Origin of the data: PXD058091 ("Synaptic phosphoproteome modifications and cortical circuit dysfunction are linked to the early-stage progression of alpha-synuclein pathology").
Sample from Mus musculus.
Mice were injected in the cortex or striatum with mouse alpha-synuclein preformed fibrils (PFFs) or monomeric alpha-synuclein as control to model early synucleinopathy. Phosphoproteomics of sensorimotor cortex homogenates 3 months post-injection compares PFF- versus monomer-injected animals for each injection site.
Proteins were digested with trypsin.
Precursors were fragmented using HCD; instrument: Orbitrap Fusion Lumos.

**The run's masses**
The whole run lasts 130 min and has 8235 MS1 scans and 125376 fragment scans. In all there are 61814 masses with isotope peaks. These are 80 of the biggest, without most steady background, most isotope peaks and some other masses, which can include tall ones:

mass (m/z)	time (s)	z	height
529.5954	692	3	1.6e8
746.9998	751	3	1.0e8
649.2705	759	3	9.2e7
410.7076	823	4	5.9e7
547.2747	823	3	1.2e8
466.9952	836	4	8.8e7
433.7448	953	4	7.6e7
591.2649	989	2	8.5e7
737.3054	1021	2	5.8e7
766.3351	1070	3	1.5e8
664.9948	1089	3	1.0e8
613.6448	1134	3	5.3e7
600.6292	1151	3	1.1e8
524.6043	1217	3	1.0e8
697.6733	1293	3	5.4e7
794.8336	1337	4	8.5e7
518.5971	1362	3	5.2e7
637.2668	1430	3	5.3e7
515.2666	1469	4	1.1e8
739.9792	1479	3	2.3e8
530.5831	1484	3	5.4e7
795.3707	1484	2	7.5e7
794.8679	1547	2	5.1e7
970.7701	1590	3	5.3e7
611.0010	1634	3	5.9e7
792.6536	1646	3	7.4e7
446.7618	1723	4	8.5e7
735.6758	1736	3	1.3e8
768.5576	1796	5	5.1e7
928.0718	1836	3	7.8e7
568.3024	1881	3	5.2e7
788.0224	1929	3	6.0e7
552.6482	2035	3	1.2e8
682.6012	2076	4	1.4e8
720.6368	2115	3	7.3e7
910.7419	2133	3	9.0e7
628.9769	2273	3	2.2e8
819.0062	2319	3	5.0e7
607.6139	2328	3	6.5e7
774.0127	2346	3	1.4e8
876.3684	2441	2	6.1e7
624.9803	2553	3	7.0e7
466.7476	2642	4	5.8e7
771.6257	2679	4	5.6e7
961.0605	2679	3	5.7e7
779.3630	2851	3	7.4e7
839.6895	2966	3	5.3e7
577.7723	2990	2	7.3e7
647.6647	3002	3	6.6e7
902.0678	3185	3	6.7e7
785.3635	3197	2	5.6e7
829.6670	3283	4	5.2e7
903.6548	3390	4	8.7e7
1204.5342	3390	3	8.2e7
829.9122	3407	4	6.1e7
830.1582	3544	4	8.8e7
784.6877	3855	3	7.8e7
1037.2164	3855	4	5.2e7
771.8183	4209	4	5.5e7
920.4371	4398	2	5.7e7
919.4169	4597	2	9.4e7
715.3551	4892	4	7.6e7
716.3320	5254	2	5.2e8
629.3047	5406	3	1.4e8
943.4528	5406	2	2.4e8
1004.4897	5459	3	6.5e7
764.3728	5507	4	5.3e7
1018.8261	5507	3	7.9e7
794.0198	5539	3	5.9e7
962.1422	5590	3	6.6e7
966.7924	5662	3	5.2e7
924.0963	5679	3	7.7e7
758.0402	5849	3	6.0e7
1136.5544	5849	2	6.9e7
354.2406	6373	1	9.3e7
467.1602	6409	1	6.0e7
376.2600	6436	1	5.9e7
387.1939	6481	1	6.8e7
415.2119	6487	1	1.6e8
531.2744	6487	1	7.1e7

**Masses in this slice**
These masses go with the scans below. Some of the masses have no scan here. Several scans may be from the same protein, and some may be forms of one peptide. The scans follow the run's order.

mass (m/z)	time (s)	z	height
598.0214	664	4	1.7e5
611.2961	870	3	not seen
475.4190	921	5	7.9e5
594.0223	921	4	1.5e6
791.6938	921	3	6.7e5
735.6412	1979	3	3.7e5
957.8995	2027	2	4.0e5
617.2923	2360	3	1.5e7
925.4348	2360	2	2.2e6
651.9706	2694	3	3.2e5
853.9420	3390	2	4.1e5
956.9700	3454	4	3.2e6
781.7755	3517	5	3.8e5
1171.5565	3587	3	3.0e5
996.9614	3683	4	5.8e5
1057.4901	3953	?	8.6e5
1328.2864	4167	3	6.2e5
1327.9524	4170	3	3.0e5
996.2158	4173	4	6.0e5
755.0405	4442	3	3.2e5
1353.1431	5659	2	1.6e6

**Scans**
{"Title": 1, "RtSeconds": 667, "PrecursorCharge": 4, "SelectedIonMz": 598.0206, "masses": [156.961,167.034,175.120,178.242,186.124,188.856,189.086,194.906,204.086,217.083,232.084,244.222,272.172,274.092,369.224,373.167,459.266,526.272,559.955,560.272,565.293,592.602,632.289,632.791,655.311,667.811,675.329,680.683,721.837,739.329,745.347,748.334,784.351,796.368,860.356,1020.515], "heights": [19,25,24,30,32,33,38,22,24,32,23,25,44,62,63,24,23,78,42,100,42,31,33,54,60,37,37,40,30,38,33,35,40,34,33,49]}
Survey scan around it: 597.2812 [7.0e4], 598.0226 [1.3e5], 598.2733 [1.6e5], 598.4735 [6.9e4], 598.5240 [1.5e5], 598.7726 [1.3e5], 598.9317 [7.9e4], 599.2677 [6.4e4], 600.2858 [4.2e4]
Fragment assignments:
m/z 189.086: a2
m/z 217.083: b2
m/z 373.167: b7++
m/z 526.272: y5
m/z 632.289: b11++
m/z 655.311: y6
m/z 739.329: b13++
m/z 745.347: b7
m/z 748.334: b20+++
m/z 784.351: y7
m/z 860.356: b8
Suggested sequence: SEGKEDVDKM[+15.9949]QVDQEEGGHQK
Estimated confidence: strong, 90%

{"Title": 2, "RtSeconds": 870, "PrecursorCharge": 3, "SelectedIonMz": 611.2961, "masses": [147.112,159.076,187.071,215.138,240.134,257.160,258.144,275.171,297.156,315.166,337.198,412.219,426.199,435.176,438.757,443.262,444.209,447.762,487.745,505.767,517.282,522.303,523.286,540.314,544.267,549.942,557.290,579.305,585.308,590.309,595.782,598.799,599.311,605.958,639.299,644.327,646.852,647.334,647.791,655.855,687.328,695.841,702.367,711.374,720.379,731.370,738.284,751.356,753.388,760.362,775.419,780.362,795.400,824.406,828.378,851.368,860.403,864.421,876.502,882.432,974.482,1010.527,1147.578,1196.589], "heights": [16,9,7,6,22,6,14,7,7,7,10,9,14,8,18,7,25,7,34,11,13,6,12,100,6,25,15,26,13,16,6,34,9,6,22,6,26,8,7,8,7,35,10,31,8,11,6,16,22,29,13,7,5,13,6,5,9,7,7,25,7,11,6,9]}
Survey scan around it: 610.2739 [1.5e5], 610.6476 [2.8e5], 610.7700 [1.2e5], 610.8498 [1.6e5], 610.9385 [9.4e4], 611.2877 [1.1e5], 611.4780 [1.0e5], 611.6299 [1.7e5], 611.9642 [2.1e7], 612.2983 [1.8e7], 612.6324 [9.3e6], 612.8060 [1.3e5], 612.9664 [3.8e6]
Fragment assignments: none made
Suggested sequence: unknown

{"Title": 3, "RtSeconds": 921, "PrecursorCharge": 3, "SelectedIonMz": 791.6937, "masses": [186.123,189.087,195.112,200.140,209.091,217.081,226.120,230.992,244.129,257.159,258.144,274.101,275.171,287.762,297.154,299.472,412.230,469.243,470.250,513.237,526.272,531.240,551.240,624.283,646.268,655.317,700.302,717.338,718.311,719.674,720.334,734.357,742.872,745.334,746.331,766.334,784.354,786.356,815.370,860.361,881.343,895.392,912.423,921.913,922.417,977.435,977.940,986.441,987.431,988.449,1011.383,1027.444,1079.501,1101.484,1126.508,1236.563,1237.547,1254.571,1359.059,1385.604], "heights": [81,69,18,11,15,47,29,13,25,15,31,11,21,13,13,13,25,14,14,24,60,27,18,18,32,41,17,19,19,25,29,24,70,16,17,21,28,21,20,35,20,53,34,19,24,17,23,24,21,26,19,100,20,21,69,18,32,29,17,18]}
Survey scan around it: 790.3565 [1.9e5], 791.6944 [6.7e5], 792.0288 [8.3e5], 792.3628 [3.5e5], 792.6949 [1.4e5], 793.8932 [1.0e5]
Compared with scan 1, the neutral mass is about 15.99 Da lighter. The peaks in common include that scan's b2, b7, b8, y5, y6 and y7. Moved by the same mass, divided by the ion's charge: scan 1's b11++ to 624.283.
Fragment assignments:
m/z 186.123: int GK
m/z 189.087: a2
m/z 217.081: b2
m/z 244.129: int DK
m/z 257.159: y2-H2O
m/z 258.144: y2-NH3
m/z 274.101: b3
m/z 275.171: y2
m/z 412.230: y3
m/z 469.243: y4
m/z 513.237: b5-H2O
m/z 526.272: y5
m/z 531.240: b5
m/z 551.240: b10-H2O++
m/z 624.283: b11++
m/z 646.268: b6
m/z 655.317: y6
m/z 717.338: a7
m/z 745.334: b7
m/z 766.334: y7-H2O
m/z 784.354: y7
m/z 786.356: b14-H2O++
m/z 860.361: b8
m/z 895.392: y8-NH3
m/z 912.423: y8
m/z 921.913: y16++
m/z 922.417: y16++ isotope
m/z 977.435: y17-H2O++
m/z 977.940: y17-NH3++
m/z 986.441: y17++
m/z 988.449: b9
m/z 1027.444: y9
m/z 1101.484: b10-H2O
m/z 1126.508: y10
m/z 1236.563: y11-H2O
m/z 1237.547: y11-NH3
m/z 1254.571: y11
m/z 1385.604: y12
Suggested sequence: SEGKEDVDKMQVDQEEGGHQK
Estimated confidence: very strong, 99%

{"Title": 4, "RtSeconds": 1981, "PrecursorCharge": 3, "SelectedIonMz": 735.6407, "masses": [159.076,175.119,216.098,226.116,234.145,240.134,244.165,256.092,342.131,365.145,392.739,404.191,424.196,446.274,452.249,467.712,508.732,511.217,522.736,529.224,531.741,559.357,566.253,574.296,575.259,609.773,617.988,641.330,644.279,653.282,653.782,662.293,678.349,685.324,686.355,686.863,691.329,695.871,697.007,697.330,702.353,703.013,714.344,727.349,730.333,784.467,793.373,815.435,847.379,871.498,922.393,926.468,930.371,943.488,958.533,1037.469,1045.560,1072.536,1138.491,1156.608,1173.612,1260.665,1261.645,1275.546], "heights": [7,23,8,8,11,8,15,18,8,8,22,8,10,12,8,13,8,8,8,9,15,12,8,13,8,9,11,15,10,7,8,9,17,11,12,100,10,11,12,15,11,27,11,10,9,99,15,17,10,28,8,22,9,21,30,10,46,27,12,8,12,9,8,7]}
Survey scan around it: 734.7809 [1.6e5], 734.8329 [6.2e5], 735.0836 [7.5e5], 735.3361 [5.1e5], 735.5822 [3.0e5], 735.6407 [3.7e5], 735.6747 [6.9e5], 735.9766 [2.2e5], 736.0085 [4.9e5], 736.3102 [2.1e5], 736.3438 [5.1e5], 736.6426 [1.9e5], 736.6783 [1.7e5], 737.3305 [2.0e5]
Fragment assignments:
m/z 234.145: y2
m/z 452.249: y4
m/z 793.373: y7
m/z 930.371: b8
m/z 1138.491: y10
m/z 1275.546: y11
Suggested sequence: KTSS[+79.9663]MSEVHTDEPEDFASK
Estimated confidence: very weak, 25%
Lower-ranked matches: KT[+79.9663]SSMSEVHTDEPEDFASK (very weak, 25%); KTSSMS[+79.9663]EVHTDEPEDFASK (very weak, 20%); KTS[+79.9663]SMSEVHTDEPEDFASK (very weak, 20%)
Same sequence; the site is what is uncertain.

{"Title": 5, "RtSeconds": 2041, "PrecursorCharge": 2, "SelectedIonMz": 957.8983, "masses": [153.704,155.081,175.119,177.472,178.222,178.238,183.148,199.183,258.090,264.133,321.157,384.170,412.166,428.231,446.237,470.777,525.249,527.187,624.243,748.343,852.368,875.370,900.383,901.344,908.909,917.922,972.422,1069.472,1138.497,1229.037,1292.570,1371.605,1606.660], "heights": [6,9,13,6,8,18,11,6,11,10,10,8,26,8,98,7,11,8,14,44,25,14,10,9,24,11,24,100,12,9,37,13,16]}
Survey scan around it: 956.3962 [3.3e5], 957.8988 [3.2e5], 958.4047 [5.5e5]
Fragment assignments:
m/z 155.081: int PG
m/z 175.119: y1
m/z 183.148: a2
m/z 258.090: int PC[+57.0215]
m/z 412.166: int PGPC[+57.0215]
m/z 428.231: y4-H2O
m/z 446.237: y4
m/z 525.249: b5
m/z 624.243: int PPPC[+57.0215]GD
m/z 748.343: b8-H3PO4
m/z 852.368: y17-H3PO4++
m/z 875.370: y8
m/z 908.909: parent-H3PO4++
m/z 972.422: y9
m/z 1069.472: y10
m/z 1138.497: y11-H3PO4
m/z 1292.570: y13-H3PO4
m/z 1606.660: y16-H3PO4
Suggested sequence: LPGPC[+57.0215]PGS[+79.9663]PPPC[+57.0215]GDPSSR
Estimated confidence: very strong, 99%

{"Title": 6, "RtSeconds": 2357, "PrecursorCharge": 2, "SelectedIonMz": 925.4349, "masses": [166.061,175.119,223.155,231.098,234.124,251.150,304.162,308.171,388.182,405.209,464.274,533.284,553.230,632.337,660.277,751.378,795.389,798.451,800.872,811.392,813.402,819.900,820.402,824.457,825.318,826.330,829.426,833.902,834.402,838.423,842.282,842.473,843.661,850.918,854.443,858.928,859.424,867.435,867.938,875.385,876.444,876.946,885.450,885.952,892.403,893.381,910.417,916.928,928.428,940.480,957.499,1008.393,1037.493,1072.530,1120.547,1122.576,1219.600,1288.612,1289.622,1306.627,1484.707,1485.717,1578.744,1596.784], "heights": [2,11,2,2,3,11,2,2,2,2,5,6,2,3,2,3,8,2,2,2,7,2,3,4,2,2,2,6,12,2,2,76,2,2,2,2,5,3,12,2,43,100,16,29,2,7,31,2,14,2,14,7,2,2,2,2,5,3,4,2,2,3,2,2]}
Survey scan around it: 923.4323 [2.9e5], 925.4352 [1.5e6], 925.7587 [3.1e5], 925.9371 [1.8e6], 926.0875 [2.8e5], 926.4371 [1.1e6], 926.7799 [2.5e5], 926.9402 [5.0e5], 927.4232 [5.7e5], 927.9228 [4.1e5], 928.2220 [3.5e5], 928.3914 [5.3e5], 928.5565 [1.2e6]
Fragment assignments:
m/z 175.119: y1
m/z 223.155: a2
m/z 231.098: int TE
m/z 251.150: b2
m/z 304.162: y2
m/z 308.171: b3
m/z 388.182: y3-NH3
m/z 405.209: y3
m/z 464.274: b4
m/z 553.230: b9++
m/z 632.337: y5
m/z 751.378: y13-H3PO4++
m/z 795.389: b7-H3PO4
m/z 819.900: y14-H3PO4++
m/z 820.402: y14-H3PO4++ isotope
m/z 824.457: y7-H2O
m/z 842.473: y7
m/z 876.444: parent-H3PO4++
m/z 910.417: b8-H3PO4
m/z 916.928: parent-NH3++
m/z 940.480: y8-NH3
m/z 957.499: y8
m/z 1008.393: b8
m/z 1072.530: y9
m/z 1120.547: b10-H3PO4
m/z 1219.600: y10
m/z 1288.612: y11-H3PO4
m/z 1289.622: y11-H3PO4 isotope
Suggested sequence: LHGRS[+79.9663]FDDPIVQTER
Estimated confidence: very strong, 99%

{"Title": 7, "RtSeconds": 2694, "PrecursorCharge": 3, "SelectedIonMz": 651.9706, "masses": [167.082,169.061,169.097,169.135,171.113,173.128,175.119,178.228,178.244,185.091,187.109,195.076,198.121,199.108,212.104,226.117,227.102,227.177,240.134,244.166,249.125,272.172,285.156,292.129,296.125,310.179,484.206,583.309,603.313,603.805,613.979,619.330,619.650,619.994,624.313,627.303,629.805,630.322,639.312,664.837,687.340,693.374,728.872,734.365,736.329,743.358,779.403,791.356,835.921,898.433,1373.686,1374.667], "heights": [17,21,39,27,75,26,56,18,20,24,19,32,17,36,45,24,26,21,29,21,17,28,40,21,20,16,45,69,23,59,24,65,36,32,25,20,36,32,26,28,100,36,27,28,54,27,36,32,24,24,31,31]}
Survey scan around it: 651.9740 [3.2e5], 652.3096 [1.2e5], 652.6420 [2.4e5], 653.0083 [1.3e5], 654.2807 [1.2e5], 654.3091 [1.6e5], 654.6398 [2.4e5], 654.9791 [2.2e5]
Fragment assignments:
m/z 171.113: b2
m/z 285.156: b3
m/z 310.179: y6++
m/z 619.330: y6
m/z 687.340: y13-H3PO4++
m/z 734.365: y7
m/z 736.329: y13++
m/z 1373.686: y13-H3PO4
Suggested sequence: AVNPTPSS[+79.9663]WSLDSGKEAK
Estimated confidence: very weak, 35%
Lower-ranked matches: AVNPTPSSWS[+79.9663]LDSGKEAK (very weak, 35%); AVNPTPS[+79.9663]SWSLDSGKEAK (very weak, 20%)
Same sequence; the site is what is uncertain.

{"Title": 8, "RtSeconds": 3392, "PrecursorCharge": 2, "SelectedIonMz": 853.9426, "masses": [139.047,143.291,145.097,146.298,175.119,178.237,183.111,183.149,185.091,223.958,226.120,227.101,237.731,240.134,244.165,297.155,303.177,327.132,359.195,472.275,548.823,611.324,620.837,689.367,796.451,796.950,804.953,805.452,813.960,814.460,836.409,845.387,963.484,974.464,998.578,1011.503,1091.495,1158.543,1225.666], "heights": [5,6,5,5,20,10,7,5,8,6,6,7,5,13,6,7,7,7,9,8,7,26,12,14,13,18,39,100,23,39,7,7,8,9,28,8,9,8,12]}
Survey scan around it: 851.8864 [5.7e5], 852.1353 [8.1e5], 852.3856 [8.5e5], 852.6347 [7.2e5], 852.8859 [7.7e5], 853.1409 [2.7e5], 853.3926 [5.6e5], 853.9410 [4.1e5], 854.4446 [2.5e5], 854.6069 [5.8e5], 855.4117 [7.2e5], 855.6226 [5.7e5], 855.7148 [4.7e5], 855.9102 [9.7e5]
Fragment assignments: none made
Suggested sequence: no reliable match

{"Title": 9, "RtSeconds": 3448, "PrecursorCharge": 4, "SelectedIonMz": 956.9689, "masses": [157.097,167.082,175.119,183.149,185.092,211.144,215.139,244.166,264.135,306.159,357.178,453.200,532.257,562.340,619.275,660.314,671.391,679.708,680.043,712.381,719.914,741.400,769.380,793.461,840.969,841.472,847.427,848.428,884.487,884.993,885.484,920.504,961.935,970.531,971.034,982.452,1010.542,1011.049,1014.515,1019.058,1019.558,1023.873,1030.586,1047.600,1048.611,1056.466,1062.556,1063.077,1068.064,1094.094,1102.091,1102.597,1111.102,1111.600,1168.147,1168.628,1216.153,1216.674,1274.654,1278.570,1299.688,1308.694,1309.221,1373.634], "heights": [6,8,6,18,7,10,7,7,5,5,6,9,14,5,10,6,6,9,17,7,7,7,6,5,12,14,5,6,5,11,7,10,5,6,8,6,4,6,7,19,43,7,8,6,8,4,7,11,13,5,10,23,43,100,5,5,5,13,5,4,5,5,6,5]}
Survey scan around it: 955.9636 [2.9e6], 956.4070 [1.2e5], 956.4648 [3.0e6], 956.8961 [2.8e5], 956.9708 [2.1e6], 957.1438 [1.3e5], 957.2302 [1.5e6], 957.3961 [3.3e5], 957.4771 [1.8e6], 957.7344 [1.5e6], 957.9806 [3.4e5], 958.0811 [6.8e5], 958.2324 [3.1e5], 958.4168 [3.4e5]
Fragment assignments:
m/z 175.119: y1
m/z 357.178: int SPTA
m/z 453.200: int PPEE
m/z 660.314: b6-H3PO4
m/z 679.708: y20+++
m/z 680.043: y20+++ isotope
m/z 840.969: y16++
m/z 841.472: y16++ isotope
m/z 884.487: y17++
m/z 884.993: y17++ isotope
m/z 970.531: y19++
m/z 971.034: y19++ isotope
m/z 1010.542: y20-NH3++
m/z 1011.049: y20-NH3++ isotope
m/z 1019.058: y20++
m/z 1019.558: y20++ isotope
m/z 1030.586: y10-NH3
m/z 1047.600: y10
m/z 1062.556: y21++
m/z 1102.091: y22-H2O++
m/z 1102.597: y22-NH3++
m/z 1111.102: y22++
m/z 1111.600: y22++ isotope
m/z 1216.153: y24++
m/z 1299.688: y26-NH3++
Suggested sequence: IAKT[+79.9663]PS[+79.9663]PPEEPSPLPSPTASPNHTLAPASPAPVRPR
Estimated confidence: weak, 50%
Lower-ranked matches: IAKT[+79.9663]PSPPEEPS[+79.9663]PLPSPTASPNHTLAPASPAPVRPR (very weak, 20%); IAKTPS[+79.9663]PPEEPS[+79.9663]PLPSPTASPNHTLAPASPAPVRPR (very weak, 20%)
Same sequence; the site is what is uncertain.

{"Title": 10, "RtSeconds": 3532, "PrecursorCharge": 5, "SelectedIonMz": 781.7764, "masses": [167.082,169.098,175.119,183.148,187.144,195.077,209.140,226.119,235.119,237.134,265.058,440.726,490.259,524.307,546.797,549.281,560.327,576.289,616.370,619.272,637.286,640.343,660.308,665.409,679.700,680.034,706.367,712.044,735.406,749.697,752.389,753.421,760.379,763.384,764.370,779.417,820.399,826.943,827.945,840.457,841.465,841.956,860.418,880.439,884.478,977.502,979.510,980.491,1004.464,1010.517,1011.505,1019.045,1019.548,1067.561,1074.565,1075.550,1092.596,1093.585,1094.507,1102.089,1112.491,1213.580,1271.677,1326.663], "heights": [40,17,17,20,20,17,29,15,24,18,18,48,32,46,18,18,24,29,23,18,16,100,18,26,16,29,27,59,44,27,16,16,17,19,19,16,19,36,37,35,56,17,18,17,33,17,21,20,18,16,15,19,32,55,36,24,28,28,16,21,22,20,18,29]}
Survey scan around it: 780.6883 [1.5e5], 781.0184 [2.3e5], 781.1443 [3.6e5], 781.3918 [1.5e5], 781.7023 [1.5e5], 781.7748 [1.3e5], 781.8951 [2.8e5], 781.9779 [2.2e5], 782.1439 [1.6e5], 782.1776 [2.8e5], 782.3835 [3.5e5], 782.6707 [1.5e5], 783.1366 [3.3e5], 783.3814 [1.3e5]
Fragment assignments:
m/z 175.119: y1
m/z 524.307: y10++
m/z 616.370: y12++
m/z 660.308: b6-H3PO4
m/z 679.700: y20+++
m/z 680.034: y20+++ isotope
m/z 735.406: y14++
m/z 884.478: y17++
m/z 1019.045: y20++
m/z 1019.548: y20++ isotope
m/z 1094.507: b31+++
m/z 1102.089: y22-H3PO4++
m/z 1112.491: b10-H3PO4
Suggested sequence: IAKT[+79.9663]PS[+79.9663]PPEEPSPLPS[+79.9663]PTASPNHTLAPASPAPVRPR
Estimated confidence: moderate, 70%
Lower-ranked matches: IAKT[+79.9663]PS[+79.9663]PPEEPS[+79.9663]PLPSPTASPNHTLAPASPAPVRPR (very weak, 10%)
Same sequence; the site is what is uncertain.

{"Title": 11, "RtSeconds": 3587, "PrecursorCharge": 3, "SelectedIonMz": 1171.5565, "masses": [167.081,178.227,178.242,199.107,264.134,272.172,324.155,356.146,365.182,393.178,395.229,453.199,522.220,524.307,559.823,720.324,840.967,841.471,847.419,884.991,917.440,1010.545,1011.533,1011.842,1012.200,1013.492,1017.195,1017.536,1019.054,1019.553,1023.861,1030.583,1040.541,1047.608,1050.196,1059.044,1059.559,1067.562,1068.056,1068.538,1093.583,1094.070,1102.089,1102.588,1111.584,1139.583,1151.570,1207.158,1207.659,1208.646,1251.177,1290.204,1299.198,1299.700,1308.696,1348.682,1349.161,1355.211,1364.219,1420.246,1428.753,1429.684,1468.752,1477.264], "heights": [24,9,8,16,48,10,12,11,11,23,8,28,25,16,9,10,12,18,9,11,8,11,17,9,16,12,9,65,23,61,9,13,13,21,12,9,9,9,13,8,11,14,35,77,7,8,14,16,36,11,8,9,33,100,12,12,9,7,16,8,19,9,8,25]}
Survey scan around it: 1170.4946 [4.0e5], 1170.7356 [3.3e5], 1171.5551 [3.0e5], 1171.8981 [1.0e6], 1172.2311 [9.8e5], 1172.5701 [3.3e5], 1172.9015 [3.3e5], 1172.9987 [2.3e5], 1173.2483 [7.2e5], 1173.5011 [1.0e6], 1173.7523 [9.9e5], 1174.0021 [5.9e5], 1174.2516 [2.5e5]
Fragment assignments:
m/z 199.107: b2
m/z 272.172: y2
m/z 324.155: int PPE
m/z 356.146: int PEE
m/z 365.182: b4-H3PO4
m/z 395.229: int PSPL
m/z 453.199: int PPEE
m/z 524.307: y10++
m/z 559.823: y11++
m/z 720.324: b7-H3PO4
m/z 840.967: y16++
m/z 841.471: y16++ isotope
m/z 1010.545: y20-NH3++
m/z 1019.054: y20++
m/z 1030.583: y10-NH3
m/z 1047.608: y10
m/z 1102.089: y22-H3PO4++
m/z 1102.588: y22-H3PO4++ isotope
m/z 1207.158: y24-H3PO4++
m/z 1207.659: y24-H3PO4++ isotope
m/z 1299.198: y26-H3PO4++
Suggested sequence: TPS[+79.9663]PPEEPSPLPS[+79.9663]PTASPNHTLAPASPAPVRPR
Estimated confidence: moderate, 70%
Lower-ranked matches: TPS[+79.9663]PPEEPSPLPSPTAS[+79.9663]PNHTLAPASPAPVRPR (very weak, 10%); TPSPPEEPS[+79.9663]PLPS[+79.9663]PTASPNHTLAPASPAPVRPR (very weak, 5%)
Same sequence; the site is what is uncertain.

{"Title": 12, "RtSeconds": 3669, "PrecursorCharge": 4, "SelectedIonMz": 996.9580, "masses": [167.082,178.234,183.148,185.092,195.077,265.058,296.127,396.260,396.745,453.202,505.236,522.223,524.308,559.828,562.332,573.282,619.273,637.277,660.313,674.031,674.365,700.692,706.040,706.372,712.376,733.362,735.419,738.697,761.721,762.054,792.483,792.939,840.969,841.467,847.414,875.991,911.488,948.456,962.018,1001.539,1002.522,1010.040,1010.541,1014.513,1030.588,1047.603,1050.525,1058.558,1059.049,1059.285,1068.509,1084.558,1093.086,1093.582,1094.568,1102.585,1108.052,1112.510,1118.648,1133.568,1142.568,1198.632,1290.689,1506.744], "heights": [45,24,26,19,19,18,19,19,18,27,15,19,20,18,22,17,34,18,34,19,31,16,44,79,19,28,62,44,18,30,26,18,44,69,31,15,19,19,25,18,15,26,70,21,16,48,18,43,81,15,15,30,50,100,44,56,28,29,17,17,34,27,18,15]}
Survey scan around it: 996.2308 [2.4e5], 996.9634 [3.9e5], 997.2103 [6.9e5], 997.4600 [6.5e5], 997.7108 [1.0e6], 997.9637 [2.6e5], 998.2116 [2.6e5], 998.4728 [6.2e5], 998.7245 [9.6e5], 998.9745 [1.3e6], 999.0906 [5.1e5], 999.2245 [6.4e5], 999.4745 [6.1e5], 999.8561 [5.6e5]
Fragment assignments:
m/z 396.260: b4-H3PO4
m/z 396.745: y7++
m/z 453.202: int PPEE
m/z 524.308: y10++
m/z 559.828: y11++
m/z 573.282: b5-H2O
m/z 660.313: b6-H3PO4
m/z 706.372: y20+++
m/z 735.419: y14++
m/z 792.483: y7
m/z 840.969: y16++
m/z 841.467: y16++ isotope
m/z 1010.040: y20-H3PO4++
m/z 1030.588: y10-NH3
m/z 1047.603: y10
m/z 1050.525: y20-NH3++
m/z 1059.049: y20++
m/z 1112.510: b10-H3PO4
m/z 1118.648: y11
m/z 1198.632: y23-H3PO4++
m/z 1506.744: b14-H3PO4
Suggested sequence: IAKT[+79.9663]PS[+79.9663]PPEEPSPLPS[+79.9663]PTAS[+79.9663]PNHTLAPASPAPVRPR
Estimated confidence: weak, 55%
Lower-ranked matches: IAKT[+79.9663]PS[+79.9663]PPEEPS[+79.9663]PLPSPTAS[+79.9663]PNHTLAPASPAPVRPR (very weak, 20%); IAKT[+79.9663]PS[+79.9663]PPEEPSPLPS[+79.9663]PT[+79.9663]ASPNHTLAPASPAPVRPR (very weak, 5%)
Same sequence; the site is what is uncertain.

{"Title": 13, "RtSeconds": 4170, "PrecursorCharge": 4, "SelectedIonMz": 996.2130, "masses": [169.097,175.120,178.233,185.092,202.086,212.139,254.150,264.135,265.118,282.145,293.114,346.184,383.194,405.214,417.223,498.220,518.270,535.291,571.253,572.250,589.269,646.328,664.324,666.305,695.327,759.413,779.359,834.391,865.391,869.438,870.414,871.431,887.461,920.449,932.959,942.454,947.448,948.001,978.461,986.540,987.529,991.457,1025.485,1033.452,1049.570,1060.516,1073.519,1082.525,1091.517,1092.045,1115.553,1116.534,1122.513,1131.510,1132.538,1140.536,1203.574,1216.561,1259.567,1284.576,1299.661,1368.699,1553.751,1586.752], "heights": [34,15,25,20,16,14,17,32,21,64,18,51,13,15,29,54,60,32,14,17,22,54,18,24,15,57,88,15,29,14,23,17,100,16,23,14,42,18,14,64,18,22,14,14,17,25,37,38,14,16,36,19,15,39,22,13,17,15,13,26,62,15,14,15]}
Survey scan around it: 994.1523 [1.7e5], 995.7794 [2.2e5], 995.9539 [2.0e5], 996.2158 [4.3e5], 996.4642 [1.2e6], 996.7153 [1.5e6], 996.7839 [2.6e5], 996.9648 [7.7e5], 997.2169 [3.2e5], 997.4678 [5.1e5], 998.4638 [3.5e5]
Fragment assignments:
m/z 175.120: y1
m/z 254.150: int PGV
m/z 264.135: a2
m/z 282.145: int SPP
m/z 346.184: y4
m/z 383.194: int PGVE
m/z 405.214: b3
m/z 417.223: y5
m/z 498.220: int PGVED
m/z 518.270: y6
m/z 535.291: int PPSPGV
m/z 589.269: b5-NH3
m/z 646.328: y7
m/z 759.413: y8
m/z 986.540: y10
m/z 1082.525: y22-H3PO4++
m/z 1122.513: y22-H2O++
m/z 1131.510: y22++
m/z 1299.661: y13
m/z 1368.699: y14-H3PO4
Suggested sequence: QYLNSPPSPGVEDPAPAPPSPGVC[+57.0215]TS[+79.9663]PSEVQLQTAGGGR
Estimated confidence: weak, 50%
Lower-ranked matches: QYLNSPPSPGVEDPAPAPPS[+79.9663]PGVC[+57.0215]TSPSEVQLQTAGGGR (very weak, 35%)
Same sequence; the site is what is uncertain.

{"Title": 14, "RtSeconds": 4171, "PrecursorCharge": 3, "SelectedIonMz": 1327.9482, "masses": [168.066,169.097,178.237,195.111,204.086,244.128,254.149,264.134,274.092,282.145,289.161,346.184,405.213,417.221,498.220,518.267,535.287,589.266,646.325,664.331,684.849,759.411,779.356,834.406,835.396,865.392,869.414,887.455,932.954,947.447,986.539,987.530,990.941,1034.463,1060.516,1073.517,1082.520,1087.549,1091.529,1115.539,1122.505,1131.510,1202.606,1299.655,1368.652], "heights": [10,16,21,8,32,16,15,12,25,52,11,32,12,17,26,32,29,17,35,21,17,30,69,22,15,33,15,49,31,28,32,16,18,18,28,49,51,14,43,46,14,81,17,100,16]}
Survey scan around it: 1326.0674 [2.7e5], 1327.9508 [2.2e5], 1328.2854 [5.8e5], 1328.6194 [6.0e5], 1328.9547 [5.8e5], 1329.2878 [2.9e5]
Fragment assignments:
m/z 169.097: int PA
m/z 195.111: int PP
m/z 254.149: int PGV
m/z 264.134: a2
m/z 282.145: int SPP
m/z 289.161: y3
m/z 346.184: y4
m/z 405.213: b3
m/z 417.221: y5
m/z 498.220: int PGVED
m/z 518.267: y6
m/z 535.287: int PPSPGV
m/z 589.266: b5-NH3
m/z 646.325: y7
m/z 684.849: y14-H3PO4++
m/z 759.411: y8
m/z 869.414: b8-H2O
m/z 887.455: y9
m/z 986.539: y10
m/z 990.941: y19++
m/z 1034.463: y20++
m/z 1082.520: y22-H3PO4++
m/z 1122.505: y22-H2O++
m/z 1131.510: y22++
m/z 1202.606: y12
m/z 1299.655: y13
Suggested sequence: QYLNSPPSPGVEDPAPAPPSPGVC[+57.0215]TS[+79.9663]PSEVQLQTAGGGR
Estimated confidence: strong, 85%

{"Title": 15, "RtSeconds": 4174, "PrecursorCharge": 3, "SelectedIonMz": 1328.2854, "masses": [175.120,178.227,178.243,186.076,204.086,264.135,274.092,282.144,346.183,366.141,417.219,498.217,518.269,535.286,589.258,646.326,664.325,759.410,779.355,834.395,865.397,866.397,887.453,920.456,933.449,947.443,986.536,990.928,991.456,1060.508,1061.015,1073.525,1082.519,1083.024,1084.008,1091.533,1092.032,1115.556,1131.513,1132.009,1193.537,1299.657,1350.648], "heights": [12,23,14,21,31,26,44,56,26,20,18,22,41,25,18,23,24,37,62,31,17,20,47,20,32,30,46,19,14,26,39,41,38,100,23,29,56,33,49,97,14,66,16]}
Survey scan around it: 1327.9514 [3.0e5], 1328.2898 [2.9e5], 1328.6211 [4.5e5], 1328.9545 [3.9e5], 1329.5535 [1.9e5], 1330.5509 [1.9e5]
Fragment assignments:
m/z 175.120: y1
m/z 264.135: a2
m/z 282.144: int SPP
m/z 346.183: y4
m/z 417.219: y5
m/z 498.217: int PGVED
m/z 518.269: y6
m/z 535.286: int PPSPGV
m/z 589.258: b5-NH3
m/z 646.326: y7
m/z 759.410: y8
m/z 986.536: y10
m/z 1082.519: y22-H3PO4++
m/z 1083.024: y22-H3PO4++ isotope
m/z 1131.513: y22++
m/z 1132.009: y22++ isotope
m/z 1299.657: y13
Suggested sequence: QYLNSPPSPGVEDPAPAPPSPGVC[+57.0215]TS[+79.9663]PSEVQLQTAGGGR selected as M+1
Estimated confidence: moderate, 75%
Lower-ranked matches: QYLNSPPSPGVEDPAPAPPSPGVC[+57.0215]T[+79.9663]SPSEVQLQTAGGGR selected as M+1 (very weak, 10%)
Same sequence; the site is what is uncertain.

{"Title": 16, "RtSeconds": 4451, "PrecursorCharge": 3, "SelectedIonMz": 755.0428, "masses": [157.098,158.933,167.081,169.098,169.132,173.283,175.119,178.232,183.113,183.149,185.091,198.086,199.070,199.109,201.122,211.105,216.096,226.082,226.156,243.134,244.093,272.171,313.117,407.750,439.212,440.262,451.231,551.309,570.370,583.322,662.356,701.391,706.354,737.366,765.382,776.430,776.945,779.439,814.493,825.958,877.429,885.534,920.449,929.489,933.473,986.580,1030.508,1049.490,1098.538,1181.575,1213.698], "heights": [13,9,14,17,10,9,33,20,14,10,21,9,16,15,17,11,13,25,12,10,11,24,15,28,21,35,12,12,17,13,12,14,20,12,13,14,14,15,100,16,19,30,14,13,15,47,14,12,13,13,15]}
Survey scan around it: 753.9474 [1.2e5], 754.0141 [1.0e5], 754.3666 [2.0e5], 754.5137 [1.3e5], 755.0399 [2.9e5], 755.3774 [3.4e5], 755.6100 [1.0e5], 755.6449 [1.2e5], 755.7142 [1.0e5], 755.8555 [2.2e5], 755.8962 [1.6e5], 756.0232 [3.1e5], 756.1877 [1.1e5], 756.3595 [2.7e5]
Fragment assignments:
m/z 157.098: int SP-CO
m/z 167.081: int SP-H2O
m/z 169.098: int AP
m/z 175.119: y1
m/z 185.091: int SP
m/z 199.109: int PT
m/z 216.096: a2
m/z 226.082: b2-H2O
m/z 226.156: int KP
m/z 244.093: b2
m/z 272.171: y2
m/z 313.117: b3-H2O
m/z 407.750: y7++
m/z 570.370: y5
m/z 776.430: y15-H3PO4++
m/z 814.493: y7
m/z 885.534: y8
m/z 986.580: y9
m/z 1213.698: y11
Suggested sequence: ENSPSVS[+79.9663]PTANITAPFGLKPR
Estimated confidence: strong, 90%
Lower-ranked matches: ENSPSVSPT[+79.9663]ANITAPFGLKPR (very weak, 5%)
Same sequence; the site is what is uncertain.

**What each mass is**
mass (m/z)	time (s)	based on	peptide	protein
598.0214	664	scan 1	SEGKEDVDKM[+15.9949]QVDQEEGGHQK	Hspa4l
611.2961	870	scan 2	unassigned	-
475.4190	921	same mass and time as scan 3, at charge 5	SEGKEDVDKMQVDQEEGGHQK	Hspa4l
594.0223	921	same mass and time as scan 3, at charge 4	SEGKEDVDKMQVDQEEGGHQK	Hspa4l
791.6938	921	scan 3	SEGKEDVDKMQVDQEEGGHQK	Hspa4l
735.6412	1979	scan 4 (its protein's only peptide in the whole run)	KTSS[+79.9663]MSEVHTDEPEDFASK (site uncertain)	Slc8a3 (rests on one peptide)
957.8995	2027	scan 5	LPGPC[+57.0215]PGS[+79.9663]PPPC[+57.0215]GDPSSR	Cabp1
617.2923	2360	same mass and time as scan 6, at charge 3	LHGRS[+79.9663]FDDPIVQTER	Hspa4l
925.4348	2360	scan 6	LHGRS[+79.9663]FDDPIVQTER	Hspa4l
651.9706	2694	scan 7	AVNPTPSS[+79.9663]WSLDSGKEAK (site uncertain)	Dock4
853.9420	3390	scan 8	unassigned	-
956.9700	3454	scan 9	IAKT[+79.9663]PS[+79.9663]PPEEPSPLPSPTASPNHTLAPASPAPVRPR (site uncertain)	Amph
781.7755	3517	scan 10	IAKT[+79.9663]PS[+79.9663]PPEEPSPLPS[+79.9663]PTASPNHTLAPASPAPVRPR (uncertain)	Amph, if the peptide is right
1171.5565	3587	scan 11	TPS[+79.9663]PPEEPSPLPS[+79.9663]PTASPNHTLAPASPAPVRPR (uncertain)	Amph, if the peptide is right
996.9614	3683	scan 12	IAKT[+79.9663]PS[+79.9663]PPEEPSPLPS[+79.9663]PTAS[+79.9663]PNHTLAPASPAPVRPR (uncertain)	Amph, if the peptide is right
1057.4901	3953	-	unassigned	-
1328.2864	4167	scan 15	QYLNSPPSPGVEDPAPAPPSPGVC[+57.0215]TS[+79.9663]PSEVQLQTAGGGR selected as M+1 (site uncertain)	Ankrd34a
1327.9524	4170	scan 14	QYLNSPPSPGVEDPAPAPPSPGVC[+57.0215]TS[+79.9663]PSEVQLQTAGGGR	Ankrd34a
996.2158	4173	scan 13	QYLNSPPSPGVEDPAPAPPSPGVC[+57.0215]TS[+79.9663]PSEVQLQTAGGGR (site uncertain)	Ankrd34a
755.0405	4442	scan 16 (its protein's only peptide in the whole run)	ENSPSVS[+79.9663]PTANITAPFGLKPR (site uncertain)	Lrch1 (rests on one peptide)
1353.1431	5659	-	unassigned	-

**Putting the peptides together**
- Scans 1, 3 and 6: 2 peptides of Heat shock 70 kDa protein 4L (Hspa4l, P48722). These scans cover residues 70-84 and 519-539 of its 838 residues.